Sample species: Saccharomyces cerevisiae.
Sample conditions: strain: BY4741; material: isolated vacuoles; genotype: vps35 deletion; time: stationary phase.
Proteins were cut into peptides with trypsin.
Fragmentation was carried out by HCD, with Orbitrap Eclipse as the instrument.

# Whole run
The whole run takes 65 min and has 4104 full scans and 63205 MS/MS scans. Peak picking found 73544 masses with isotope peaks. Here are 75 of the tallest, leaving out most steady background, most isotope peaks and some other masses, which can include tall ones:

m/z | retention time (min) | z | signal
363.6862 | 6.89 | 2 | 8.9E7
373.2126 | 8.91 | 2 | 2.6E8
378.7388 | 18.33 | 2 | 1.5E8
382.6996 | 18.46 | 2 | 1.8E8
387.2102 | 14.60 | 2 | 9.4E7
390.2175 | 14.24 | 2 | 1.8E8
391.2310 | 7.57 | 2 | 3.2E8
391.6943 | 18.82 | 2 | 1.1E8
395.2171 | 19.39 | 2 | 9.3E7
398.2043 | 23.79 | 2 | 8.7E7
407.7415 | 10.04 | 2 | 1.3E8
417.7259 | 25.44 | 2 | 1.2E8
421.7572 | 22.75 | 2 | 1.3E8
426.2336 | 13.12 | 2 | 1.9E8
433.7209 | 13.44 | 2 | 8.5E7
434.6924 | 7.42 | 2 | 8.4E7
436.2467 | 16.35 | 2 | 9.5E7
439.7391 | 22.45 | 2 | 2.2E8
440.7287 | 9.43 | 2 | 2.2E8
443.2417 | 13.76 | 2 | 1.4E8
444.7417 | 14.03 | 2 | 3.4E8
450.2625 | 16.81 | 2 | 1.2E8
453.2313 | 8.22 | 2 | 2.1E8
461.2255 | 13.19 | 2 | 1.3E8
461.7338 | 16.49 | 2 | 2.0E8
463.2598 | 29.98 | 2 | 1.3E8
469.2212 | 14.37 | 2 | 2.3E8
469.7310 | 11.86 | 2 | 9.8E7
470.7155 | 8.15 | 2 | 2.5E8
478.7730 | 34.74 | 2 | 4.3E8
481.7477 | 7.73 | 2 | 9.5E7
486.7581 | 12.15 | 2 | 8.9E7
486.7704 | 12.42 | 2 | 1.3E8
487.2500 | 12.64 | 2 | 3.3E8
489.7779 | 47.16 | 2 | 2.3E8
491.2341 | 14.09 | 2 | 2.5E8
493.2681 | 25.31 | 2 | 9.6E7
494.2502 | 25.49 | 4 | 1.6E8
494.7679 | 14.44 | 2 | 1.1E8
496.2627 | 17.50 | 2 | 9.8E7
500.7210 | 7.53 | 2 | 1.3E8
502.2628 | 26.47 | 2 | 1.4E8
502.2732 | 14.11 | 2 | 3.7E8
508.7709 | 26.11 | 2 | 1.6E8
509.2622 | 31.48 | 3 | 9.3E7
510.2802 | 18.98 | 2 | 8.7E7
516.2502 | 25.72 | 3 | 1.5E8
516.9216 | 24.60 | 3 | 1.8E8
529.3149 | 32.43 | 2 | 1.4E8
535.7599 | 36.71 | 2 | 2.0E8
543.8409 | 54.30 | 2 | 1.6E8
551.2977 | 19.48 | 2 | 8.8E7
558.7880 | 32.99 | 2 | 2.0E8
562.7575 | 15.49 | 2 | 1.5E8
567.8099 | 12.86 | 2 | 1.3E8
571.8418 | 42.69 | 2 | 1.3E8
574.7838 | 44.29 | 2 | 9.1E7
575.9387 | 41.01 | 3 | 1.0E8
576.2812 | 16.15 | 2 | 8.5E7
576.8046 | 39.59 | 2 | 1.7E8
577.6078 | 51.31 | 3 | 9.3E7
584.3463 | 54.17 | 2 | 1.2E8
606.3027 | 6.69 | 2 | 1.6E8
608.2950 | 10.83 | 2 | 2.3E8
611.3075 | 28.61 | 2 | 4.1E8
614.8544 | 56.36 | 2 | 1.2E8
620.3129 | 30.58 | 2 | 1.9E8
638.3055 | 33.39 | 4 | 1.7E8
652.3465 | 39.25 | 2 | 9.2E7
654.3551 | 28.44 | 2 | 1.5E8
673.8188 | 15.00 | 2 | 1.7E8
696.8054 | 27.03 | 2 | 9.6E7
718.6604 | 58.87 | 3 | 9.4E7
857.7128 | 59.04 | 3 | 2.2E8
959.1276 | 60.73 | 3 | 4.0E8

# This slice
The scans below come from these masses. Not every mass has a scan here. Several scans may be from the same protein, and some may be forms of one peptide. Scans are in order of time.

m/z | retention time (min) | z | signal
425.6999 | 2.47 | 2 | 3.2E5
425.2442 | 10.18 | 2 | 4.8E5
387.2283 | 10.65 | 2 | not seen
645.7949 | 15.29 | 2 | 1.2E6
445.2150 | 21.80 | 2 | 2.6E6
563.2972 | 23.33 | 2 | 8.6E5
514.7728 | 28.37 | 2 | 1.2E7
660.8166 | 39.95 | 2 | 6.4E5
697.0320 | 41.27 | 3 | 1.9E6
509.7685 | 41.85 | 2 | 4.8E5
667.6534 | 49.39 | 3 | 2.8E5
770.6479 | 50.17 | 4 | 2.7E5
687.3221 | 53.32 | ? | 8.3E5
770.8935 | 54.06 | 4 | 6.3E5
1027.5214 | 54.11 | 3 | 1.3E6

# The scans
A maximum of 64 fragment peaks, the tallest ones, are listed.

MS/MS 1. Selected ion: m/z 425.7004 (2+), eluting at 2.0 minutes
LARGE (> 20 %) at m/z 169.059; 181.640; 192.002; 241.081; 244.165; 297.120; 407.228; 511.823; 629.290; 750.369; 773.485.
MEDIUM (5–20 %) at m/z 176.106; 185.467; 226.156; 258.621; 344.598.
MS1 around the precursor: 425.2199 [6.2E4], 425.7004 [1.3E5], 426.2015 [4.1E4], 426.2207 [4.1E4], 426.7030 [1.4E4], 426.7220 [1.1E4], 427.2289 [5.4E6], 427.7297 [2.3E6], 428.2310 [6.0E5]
Ranked matches:
* EGQEYPK | 90%
Protein: Glyoxalase I (GLO1, P50107)
Assignments: 244.165 [y2] | 407.228 [y3] | 226.156 [y2-H2O] | 169.059 [b2-H2O] | 297.120 [b3-H2O]

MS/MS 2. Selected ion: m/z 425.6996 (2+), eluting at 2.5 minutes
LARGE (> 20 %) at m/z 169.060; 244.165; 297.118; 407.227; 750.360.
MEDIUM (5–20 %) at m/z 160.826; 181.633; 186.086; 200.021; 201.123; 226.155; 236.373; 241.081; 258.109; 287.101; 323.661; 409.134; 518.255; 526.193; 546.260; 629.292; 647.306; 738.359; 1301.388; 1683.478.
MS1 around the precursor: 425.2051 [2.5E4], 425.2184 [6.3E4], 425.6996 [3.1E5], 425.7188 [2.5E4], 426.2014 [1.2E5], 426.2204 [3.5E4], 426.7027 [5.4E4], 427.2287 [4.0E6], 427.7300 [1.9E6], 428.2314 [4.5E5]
Ranked matches:
* EGQEYPK | 85%
Protein: Glyoxalase I (GLO1, P50107)
Assignments: 244.165 [y2] | 407.227 [y3] | 226.155 [y2-H2O] | 518.255 [y4-H2O] | 647.306 [y5-NH3] | 323.661 [y5-H2O++] | 169.060 [b2-H2O] | 297.118 [b3-H2O] | 186.086 [internal GQ] | 258.109 [internal QE]

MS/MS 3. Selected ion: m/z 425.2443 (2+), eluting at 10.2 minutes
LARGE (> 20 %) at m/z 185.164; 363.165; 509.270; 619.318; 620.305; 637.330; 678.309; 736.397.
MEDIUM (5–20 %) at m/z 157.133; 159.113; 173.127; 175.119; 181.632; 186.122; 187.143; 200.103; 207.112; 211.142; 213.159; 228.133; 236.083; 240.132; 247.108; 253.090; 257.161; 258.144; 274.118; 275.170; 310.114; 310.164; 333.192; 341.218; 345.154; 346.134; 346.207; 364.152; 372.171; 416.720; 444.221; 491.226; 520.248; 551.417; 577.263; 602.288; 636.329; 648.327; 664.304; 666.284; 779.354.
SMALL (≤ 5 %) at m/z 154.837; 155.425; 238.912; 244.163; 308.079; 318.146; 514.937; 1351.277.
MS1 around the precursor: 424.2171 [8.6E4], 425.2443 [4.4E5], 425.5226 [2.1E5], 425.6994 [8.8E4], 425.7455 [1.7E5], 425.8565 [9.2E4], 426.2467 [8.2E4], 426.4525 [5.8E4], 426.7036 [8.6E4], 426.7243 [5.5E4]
Ranked matches:
* LVQYAQK | 99%
Protein: Mitochondrial-processing peptidase subunit beta (MAS1, P10507)
Assignments: 275.170 [y2] | 346.207 [y3] | 509.270 [y4] | 637.330 [y5] | 736.397 [y6] | 213.159 [b2] | 341.218 [b3] | 257.161 [y2-H2O] | 258.144 [y2-NH3] | 620.305 [y5-NH3] | 185.164 [a2] | 200.103 [internal AQ] | 228.133 [internal VQ] | 363.165 [internal QYA] | 491.226 [internal QYAQ]

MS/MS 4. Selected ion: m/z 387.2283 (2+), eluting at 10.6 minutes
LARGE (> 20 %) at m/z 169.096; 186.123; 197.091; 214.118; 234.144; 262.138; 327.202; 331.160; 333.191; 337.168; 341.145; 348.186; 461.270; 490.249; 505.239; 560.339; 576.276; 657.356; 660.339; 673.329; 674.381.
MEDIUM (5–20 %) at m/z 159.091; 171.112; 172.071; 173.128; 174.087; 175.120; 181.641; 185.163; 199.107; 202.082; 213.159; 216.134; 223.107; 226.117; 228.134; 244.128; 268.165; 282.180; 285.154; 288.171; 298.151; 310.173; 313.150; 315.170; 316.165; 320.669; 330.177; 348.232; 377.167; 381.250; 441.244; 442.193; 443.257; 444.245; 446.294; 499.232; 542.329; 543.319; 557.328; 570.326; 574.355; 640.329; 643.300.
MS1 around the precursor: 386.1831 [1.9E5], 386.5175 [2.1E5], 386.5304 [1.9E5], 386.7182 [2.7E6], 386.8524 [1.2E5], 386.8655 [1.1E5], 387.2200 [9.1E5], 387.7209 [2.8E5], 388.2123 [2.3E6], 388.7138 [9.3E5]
Ranked matches:
* VNVLNSK | 99%
Protein: Protein ERP1 (ERP1, Q05359)
Assignments: 234.144 [y2] | 348.186 [y3] | 461.270 [y4] | 560.339 [y5] | 674.381 [y6] | 214.118 [b2] | 216.134 [y2-H2O] | 330.177 [y3-H2O] | 331.160 [y3-NH3] | 443.257 [y4-H2O] | 444.245 [y4-NH3] | 542.329 [y5-H2O] | 657.356 [y6-NH3] | 197.091 [b2-NH3] | 186.123 [a2] | 174.087 [internal NS-CO] | 185.163 [internal VL-CO] | 202.082 [internal NS] | 213.159 [internal VL] | 228.134 [internal LN] | 327.202 [internal NVL] | 441.244 [internal NVLN]
Likely also present: TPAGDWK (2+, m/z 387.69): 199.107 [b2] | 333.191 [y2] | 442.193 [b5] | 505.239 [y4] | 576.276 [y5] | 673.329 [y6]

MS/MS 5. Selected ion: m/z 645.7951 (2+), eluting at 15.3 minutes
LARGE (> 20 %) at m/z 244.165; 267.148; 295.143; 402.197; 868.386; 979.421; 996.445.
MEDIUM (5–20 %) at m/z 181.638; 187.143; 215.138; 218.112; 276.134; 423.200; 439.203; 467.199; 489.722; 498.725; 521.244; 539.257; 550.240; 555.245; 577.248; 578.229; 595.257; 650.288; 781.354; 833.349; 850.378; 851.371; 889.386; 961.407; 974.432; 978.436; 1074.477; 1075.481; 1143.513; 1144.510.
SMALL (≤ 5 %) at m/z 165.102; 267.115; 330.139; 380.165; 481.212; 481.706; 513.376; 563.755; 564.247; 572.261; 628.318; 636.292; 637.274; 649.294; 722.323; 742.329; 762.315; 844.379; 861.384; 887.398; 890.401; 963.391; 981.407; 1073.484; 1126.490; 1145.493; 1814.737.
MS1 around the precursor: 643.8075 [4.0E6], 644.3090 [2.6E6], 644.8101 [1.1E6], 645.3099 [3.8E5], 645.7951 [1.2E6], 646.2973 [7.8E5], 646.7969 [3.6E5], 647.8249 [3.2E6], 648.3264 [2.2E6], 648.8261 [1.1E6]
Ranked matches:
* FFQSNQHPSAQ | 99%
Protein: Coupling of ubiquitin conjugation to ER degradation protein 1 (CUE1, P38428)
Assignments: 218.112 [y2] | 402.197 [y4] | 539.257 [y5] | 781.354 [y7] | 868.386 [y8] | 996.445 [y9] | 498.725 [y9++] | 1143.513 [y10] | 572.261 [y10++] | 295.143 [b2] | 423.200 [b3] | 889.386 [b7] | 1073.484 [b9] | 1144.510 [b10] | 521.244 [y5-H2O] | 650.288 [y6-NH3] | 850.378 [y8-H2O] | 978.436 [y9-H2O] | 979.421 [y9-NH3] | 489.722 [y9-H2O++] | 1126.490 [b10-H2O] | 563.755 [b10-H2O++] | 564.247 [b10-NH3++] | 267.148 [a2] | 637.274 [precursor-NH3++] | 276.134 [internal FQ] | 330.139 [internal QSN] | 380.165 [internal NQH] | 467.199 [internal SNQH]

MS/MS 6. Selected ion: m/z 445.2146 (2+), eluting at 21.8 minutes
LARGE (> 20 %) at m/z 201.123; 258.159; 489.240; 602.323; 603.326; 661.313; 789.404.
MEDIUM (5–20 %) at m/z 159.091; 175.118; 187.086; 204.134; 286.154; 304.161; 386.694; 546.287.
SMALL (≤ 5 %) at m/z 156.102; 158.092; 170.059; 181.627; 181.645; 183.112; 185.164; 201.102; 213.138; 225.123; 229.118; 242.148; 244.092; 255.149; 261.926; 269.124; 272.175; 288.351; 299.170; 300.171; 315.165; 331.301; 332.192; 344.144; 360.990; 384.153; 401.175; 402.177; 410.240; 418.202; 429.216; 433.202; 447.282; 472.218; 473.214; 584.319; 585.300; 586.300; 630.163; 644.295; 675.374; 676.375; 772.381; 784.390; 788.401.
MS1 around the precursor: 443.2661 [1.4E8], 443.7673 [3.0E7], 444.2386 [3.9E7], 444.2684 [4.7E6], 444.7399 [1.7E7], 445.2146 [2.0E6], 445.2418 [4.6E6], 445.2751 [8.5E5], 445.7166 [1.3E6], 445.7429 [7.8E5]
Ranked matches:
* DLDIEER | 99%
Protein: Coupling of ubiquitin conjugation to ER degradation protein 1 (CUE1, P38428)
Assignments: 175.118 [y1] | 304.161 [y2] | 433.202 [y3] | 546.287 [y4] | 661.313 [y5] | 229.118 [b2] | 344.144 [b3] | 158.092 [y1-NH3] | 201.123 [a2]
Likely also present: VWLANER (2+, m/z 444.24): 286.154 [b2] | 418.202 [y3] | 489.240 [y4] | 584.319 [b5] | 602.323 [y5] | 788.401 [y6]

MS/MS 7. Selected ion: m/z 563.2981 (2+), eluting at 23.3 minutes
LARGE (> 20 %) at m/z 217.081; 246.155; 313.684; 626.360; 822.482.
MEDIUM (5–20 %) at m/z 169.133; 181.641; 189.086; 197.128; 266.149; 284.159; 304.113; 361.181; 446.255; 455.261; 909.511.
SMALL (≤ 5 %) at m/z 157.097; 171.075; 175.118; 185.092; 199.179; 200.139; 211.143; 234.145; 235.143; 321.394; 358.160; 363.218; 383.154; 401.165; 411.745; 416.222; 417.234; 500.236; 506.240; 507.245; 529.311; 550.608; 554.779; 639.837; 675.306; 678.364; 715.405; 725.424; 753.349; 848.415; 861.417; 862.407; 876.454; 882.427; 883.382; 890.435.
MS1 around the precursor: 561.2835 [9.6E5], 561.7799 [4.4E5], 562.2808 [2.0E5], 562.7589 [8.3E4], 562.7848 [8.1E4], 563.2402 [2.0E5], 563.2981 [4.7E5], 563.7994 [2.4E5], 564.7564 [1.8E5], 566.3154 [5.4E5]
Ranked matches:
* SESPVPLGSPR | 99%
Protein: Mitochondrial-processing peptidase subunit beta (MAS1, P10507)
Assignments: 175.118 [y1] | 416.222 [y4] | 529.311 [y5] | 626.360 [y6] | 313.684 [y6++] | 725.424 [y7] | 363.218 [y7++] | 822.482 [y8] | 411.745 [y8++] | 909.511 [y9] | 455.261 [y9++] | 217.081 [b2] | 304.113 [b3] | 401.165 [b4] | 500.236 [b5] | 446.255 [y9-H2O++] | 383.154 [b4-H2O] | 189.086 [a2] | 554.779 [precursor-NH3++] | 157.097 [internal SP-CO] | 169.133 [internal PV-CO] | 185.092 [internal SP] | 197.128 [internal PV] | 211.143 [internal PL] | 266.149 [internal SPV-H2O] | 284.159 [internal SPV]

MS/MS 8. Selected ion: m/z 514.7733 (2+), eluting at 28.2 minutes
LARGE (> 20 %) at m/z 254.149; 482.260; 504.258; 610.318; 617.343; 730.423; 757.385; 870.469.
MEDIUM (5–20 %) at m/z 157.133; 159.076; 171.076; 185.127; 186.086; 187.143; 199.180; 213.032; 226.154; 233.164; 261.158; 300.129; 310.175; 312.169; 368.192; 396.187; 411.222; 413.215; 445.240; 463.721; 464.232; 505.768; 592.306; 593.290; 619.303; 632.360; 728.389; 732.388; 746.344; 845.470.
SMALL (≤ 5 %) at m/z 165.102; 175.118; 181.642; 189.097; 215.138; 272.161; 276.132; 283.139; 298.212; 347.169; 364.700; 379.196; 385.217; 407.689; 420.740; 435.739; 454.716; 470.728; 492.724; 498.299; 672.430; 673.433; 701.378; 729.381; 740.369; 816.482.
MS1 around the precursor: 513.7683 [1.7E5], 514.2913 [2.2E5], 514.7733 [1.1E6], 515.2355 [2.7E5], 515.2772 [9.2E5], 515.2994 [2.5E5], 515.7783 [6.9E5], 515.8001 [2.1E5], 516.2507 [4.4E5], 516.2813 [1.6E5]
Ranked matches:
* GTLFQATYK | 99%
Protein: Protein ERP1 (ERP1, Q05359)
Assignments: 310.175 [y2] | 411.222 [y3] | 482.260 [y4] | 610.318 [y5] | 757.385 [y6] | 379.196 [y6++] | 870.469 [y7] | 435.739 [y7++] | 159.076 [b2] | 272.161 [b3] | 592.306 [y5-H2O] | 593.290 [y5-NH3] | 254.149 [b3-H2O] | 505.768 [precursor-H2O++] | 187.143 [internal TL-CO] | 215.138 [internal TL] | 233.164 [internal LF-CO] | 261.158 [internal LF] | 276.132 [internal FQ] | 347.169 [internal FQA]

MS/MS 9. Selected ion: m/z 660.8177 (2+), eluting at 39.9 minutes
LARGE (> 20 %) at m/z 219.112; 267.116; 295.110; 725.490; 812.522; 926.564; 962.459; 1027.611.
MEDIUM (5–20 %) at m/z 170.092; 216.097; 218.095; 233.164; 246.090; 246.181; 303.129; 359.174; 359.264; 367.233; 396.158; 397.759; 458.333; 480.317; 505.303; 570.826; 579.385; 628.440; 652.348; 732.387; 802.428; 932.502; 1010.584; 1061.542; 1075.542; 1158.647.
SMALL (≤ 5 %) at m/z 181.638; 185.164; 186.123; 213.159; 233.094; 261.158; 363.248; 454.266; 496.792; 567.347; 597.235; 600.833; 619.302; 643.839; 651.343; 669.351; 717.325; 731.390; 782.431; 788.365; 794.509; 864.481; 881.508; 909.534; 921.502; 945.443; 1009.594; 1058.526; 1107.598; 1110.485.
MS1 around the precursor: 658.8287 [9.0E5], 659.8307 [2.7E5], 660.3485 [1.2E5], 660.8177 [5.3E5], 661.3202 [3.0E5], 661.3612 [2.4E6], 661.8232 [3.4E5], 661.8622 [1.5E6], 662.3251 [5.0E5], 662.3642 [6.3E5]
Ranked matches:
* NMIC[Carbamidomethyl]AENLLDK | 90%
Protein: Coupling of ubiquitin conjugation to ER degradation protein 1 (CUE1, P38428)
Assignments: 731.390 [y6] | 802.428 [y7] | 962.459 [y8] | 1075.542 [y9] | 246.090 [b2] | 359.174 [b3] | 1058.526 [y9-NH3] | 218.095 [a2]

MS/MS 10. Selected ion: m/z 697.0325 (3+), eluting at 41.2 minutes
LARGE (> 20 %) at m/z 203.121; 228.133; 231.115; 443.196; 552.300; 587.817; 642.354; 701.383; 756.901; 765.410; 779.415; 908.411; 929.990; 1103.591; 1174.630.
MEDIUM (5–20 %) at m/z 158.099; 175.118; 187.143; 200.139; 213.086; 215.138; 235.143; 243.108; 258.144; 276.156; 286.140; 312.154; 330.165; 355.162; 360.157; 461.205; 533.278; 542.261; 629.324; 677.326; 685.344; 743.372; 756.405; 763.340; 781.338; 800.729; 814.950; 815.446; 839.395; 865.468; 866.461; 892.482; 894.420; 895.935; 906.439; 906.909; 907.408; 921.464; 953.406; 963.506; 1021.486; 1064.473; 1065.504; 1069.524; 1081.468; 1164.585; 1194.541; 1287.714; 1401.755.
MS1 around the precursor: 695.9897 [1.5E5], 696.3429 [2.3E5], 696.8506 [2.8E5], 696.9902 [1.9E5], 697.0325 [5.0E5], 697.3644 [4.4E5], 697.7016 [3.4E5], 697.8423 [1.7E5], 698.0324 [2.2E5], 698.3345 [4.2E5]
Ranked matches:
* MVETVQNLAPNLHPEQIR | 99%
Protein: Coupling of ubiquitin conjugation to ER degradation protein 1 (CUE1, P38428)
Assignments: 175.118 [y1] | 642.354 [y5] | 779.415 [y6] | 1103.591 [y9] | 552.300 [y9++] | 1174.630 [y10] | 587.817 [y10++] | 1287.714 [y11] | 1401.755 [y12] | 701.383 [y12++] | 765.410 [y13++] | 814.950 [y14++] | 865.468 [y15++] | 929.990 [y16++] | 231.115 [b2] | 360.157 [b3] | 461.205 [b4] | 756.405 [y13-H2O++] | 756.901 [y13-NH3++] | 443.196 [b4-H2O] | 542.261 [b5-H2O] | 203.121 [a2] | 200.139 [internal VQ-CO] | 228.133 [internal VQ] | 243.108 [internal QN] | 312.154 [internal VET-H2O] | 330.165 [internal VET] | 355.162 [internal PEQ] | 815.446 [y14++ isotope]

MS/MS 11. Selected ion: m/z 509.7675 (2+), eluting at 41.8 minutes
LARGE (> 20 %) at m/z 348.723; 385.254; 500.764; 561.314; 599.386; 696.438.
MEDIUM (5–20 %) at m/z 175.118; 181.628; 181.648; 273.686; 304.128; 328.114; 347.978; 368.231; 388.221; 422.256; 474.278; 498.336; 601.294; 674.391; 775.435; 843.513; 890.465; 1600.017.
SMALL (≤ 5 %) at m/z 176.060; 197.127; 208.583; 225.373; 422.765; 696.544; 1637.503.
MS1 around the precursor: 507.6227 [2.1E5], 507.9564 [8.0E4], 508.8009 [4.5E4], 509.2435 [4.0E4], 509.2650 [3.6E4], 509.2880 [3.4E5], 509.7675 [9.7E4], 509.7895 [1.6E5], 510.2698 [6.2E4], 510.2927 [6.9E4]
Ranked matches:
* ADGTISIWR | 95%
Protein: Elongator complex protein 2 (ELP2, P42935)
Assignments: 175.118 [y1] | 474.278 [y3] | 561.314 [y4] | 674.391 [y5] | 775.435 [y6] | 388.221 [y6++] | 500.764 [precursor-H2O++]

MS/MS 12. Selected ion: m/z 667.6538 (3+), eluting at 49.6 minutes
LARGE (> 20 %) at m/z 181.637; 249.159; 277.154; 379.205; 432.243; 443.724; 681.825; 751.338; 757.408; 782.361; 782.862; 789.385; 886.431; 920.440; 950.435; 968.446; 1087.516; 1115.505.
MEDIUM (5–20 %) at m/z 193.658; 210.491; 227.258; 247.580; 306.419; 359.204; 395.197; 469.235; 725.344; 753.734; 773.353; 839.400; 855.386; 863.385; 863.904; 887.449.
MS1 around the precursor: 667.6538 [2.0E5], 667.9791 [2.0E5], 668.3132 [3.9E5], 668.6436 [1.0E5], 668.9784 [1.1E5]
Ranked matches:
* YLRGDEFSFPPGFEPSR | 90%
Protein: Coupling of ubiquitin conjugation to ER degradation protein 1 (CUE1, P38428)
Assignments: 359.204 [y3] | 789.385 [y7] | 395.197 [y7++] | 886.431 [y8] | 443.724 [y8++] | 277.154 [b2] | 968.446 [b8] | 1115.505 [b9] | 950.435 [b8-H2O] | 249.159 [a2] | 1087.516 [a9]

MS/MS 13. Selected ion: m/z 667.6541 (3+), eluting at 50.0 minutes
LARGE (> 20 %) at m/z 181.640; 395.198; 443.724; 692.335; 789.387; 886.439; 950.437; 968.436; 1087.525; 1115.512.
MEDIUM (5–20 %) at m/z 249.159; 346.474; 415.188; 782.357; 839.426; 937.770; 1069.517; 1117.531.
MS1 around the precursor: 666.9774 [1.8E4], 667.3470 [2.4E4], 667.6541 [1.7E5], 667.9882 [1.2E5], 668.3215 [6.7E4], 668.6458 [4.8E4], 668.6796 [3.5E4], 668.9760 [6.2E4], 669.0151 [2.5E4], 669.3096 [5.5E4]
The same precursor as scan 12 and at about the same time. Recurring here: scan 12's b8, b9, y7, y7++, y8 and y8++.
Ranked matches:
* YLRGDEFSFPPGFEPSR | 90%
Protein: Coupling of ubiquitin conjugation to ER degradation protein 1 (CUE1, P38428)
Assignments: 692.335 [y6] | 789.387 [y7] | 395.198 [y7++] | 886.439 [y8] | 443.724 [y8++] | 968.436 [b8] | 1115.512 [b9] | 950.437 [b8-H2O] | 249.159 [a2] | 1087.525 [a9]

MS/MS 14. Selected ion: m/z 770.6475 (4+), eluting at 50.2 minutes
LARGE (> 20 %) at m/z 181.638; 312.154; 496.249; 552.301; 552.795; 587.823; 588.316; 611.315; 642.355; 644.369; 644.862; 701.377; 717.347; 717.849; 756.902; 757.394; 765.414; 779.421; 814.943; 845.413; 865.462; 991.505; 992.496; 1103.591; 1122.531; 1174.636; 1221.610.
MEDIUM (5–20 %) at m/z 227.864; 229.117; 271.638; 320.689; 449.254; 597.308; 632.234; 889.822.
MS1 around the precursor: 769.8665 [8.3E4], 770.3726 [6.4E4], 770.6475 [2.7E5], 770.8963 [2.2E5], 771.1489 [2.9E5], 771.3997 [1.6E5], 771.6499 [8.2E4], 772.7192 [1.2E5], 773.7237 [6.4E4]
Against scan 10, this peptide measures about 990.49 Da heavier. Recurring here: that scan's y9, y9++, y10, y10++, y12++, y13++, y14++ and y15++. Moved by the same mass: that scan's b2 to 1221.610 (b12 here).
Ranked matches:
* VNGGHPVTTQMVETVQNLAPNLHPEQIR | 90%
Protein: Coupling of ubiquitin conjugation to ER degradation protein 1 (CUE1, P38428)
Assignments: 642.355 [y5] | 779.421 [y6] | 1103.591 [y9] | 552.301 [y9++] | 1174.636 [y10] | 587.823 [y10++] | 644.369 [y11++] | 701.377 [y12++] | 765.414 [y13++] | 814.943 [y14++] | 865.462 [y15++] | 991.505 [b10] | 496.249 [b10++] | 1122.531 [b11] | 1221.610 [b12] | 611.315 [b12++] | 756.902 [y13-NH3++] | 845.413 [b9-H2O] | 717.347 [b14-H2O++] | 717.849 [b14-NH3++] | 229.117 [internal VE]

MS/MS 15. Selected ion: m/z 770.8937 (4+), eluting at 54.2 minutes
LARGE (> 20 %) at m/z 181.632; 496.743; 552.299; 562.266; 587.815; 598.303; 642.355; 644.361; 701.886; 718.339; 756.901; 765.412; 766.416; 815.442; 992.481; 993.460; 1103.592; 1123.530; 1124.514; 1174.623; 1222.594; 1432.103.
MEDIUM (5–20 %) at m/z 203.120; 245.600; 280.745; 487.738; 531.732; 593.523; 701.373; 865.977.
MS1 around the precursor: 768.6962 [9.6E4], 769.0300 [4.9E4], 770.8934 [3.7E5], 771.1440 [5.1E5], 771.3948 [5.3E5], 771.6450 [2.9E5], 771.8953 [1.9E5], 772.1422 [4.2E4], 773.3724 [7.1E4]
Relative to scan 14, this peptide measures about 0.98 Da heavier. Recurring here: scan 14's y5, y9, y9++, y10, y10++, y11++, y12++ and y13++. Shifted by that mass, divided by the ion's charge: that scan's b10 to 992.481, b10++ to 496.743, b11 to 1123.530, b12 to 1222.594.
Ranked matches:
* VN[Deamidated]GGHPVTTQMVETVQNLAPNLHPEQIR | 90%
Protein: Coupling of ubiquitin conjugation to ER degradation protein 1 (CUE1, P38428)
Assignments: 642.355 [y5] | 1103.592 [y9] | 552.299 [y9++] | 1174.623 [y10] | 587.815 [y10++] | 644.361 [y11++] | 701.373 [y12++] | 765.412 [y13++] | 992.481 [b10] | 496.743 [b10++] | 1123.530 [b11] | 562.266 [b11++] | 1222.594 [b12] | 756.901 [y13-NH3++] | 487.738 [b10-H2O++] | 718.339 [b14-NH3++]

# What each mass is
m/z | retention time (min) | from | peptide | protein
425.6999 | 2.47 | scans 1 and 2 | EGQEYPK | GLO1
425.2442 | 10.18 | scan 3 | LVQYAQK | MAS1
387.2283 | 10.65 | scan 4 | VNVLNSK | ERP1
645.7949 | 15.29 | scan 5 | FFQSNQHPSAQ | CUE1
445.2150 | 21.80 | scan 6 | DLDIEER | CUE1
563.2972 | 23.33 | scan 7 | SESPVPLGSPR | MAS1
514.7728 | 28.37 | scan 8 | GTLFQATYK | ERP1
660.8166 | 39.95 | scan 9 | NMIC[Carbamidomethyl]AENLLDK | CUE1
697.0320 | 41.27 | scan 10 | MVETVQNLAPNLHPEQIR | CUE1
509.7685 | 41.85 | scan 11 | ADGTISIWR | ELP2
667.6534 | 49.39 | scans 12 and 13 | YLRGDEFSFPPGFEPSR | CUE1
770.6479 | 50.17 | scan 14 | VNGGHPVTTQMVETVQNLAPNLHPEQIR | CUE1
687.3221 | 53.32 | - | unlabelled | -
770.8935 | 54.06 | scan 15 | VN[Deamidated]GGHPVTTQMVETVQNLAPNLHPEQIR | CUE1
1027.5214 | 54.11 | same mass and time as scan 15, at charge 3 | VN[Deamidated]GGHPVTTQMVETVQNLAPNLHPEQIR | CUE1

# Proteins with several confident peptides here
- Scans 3 and 7: 2 peptides of Mitochondrial-processing peptidase subunit beta (MAS1, P10507). These scans cover residues 221-227 and 235-245 of its 462 residues.
- Scans 4 and 8: 2 peptides of Protein ERP1 (ERP1, Q05359). These scans cover residues 42-50 and 152-158 of its 219 residues.
- Scans 5, 6, 9, 10, 12, 13, 14 and 15: 6 peptides of Coupling of ubiquitin conjugation to ER degradation protein 1 (CUE1, P38428). These scans cover residues 22-32, 59-86, 102-118, 144-154 and 170-176 of its 203 residues.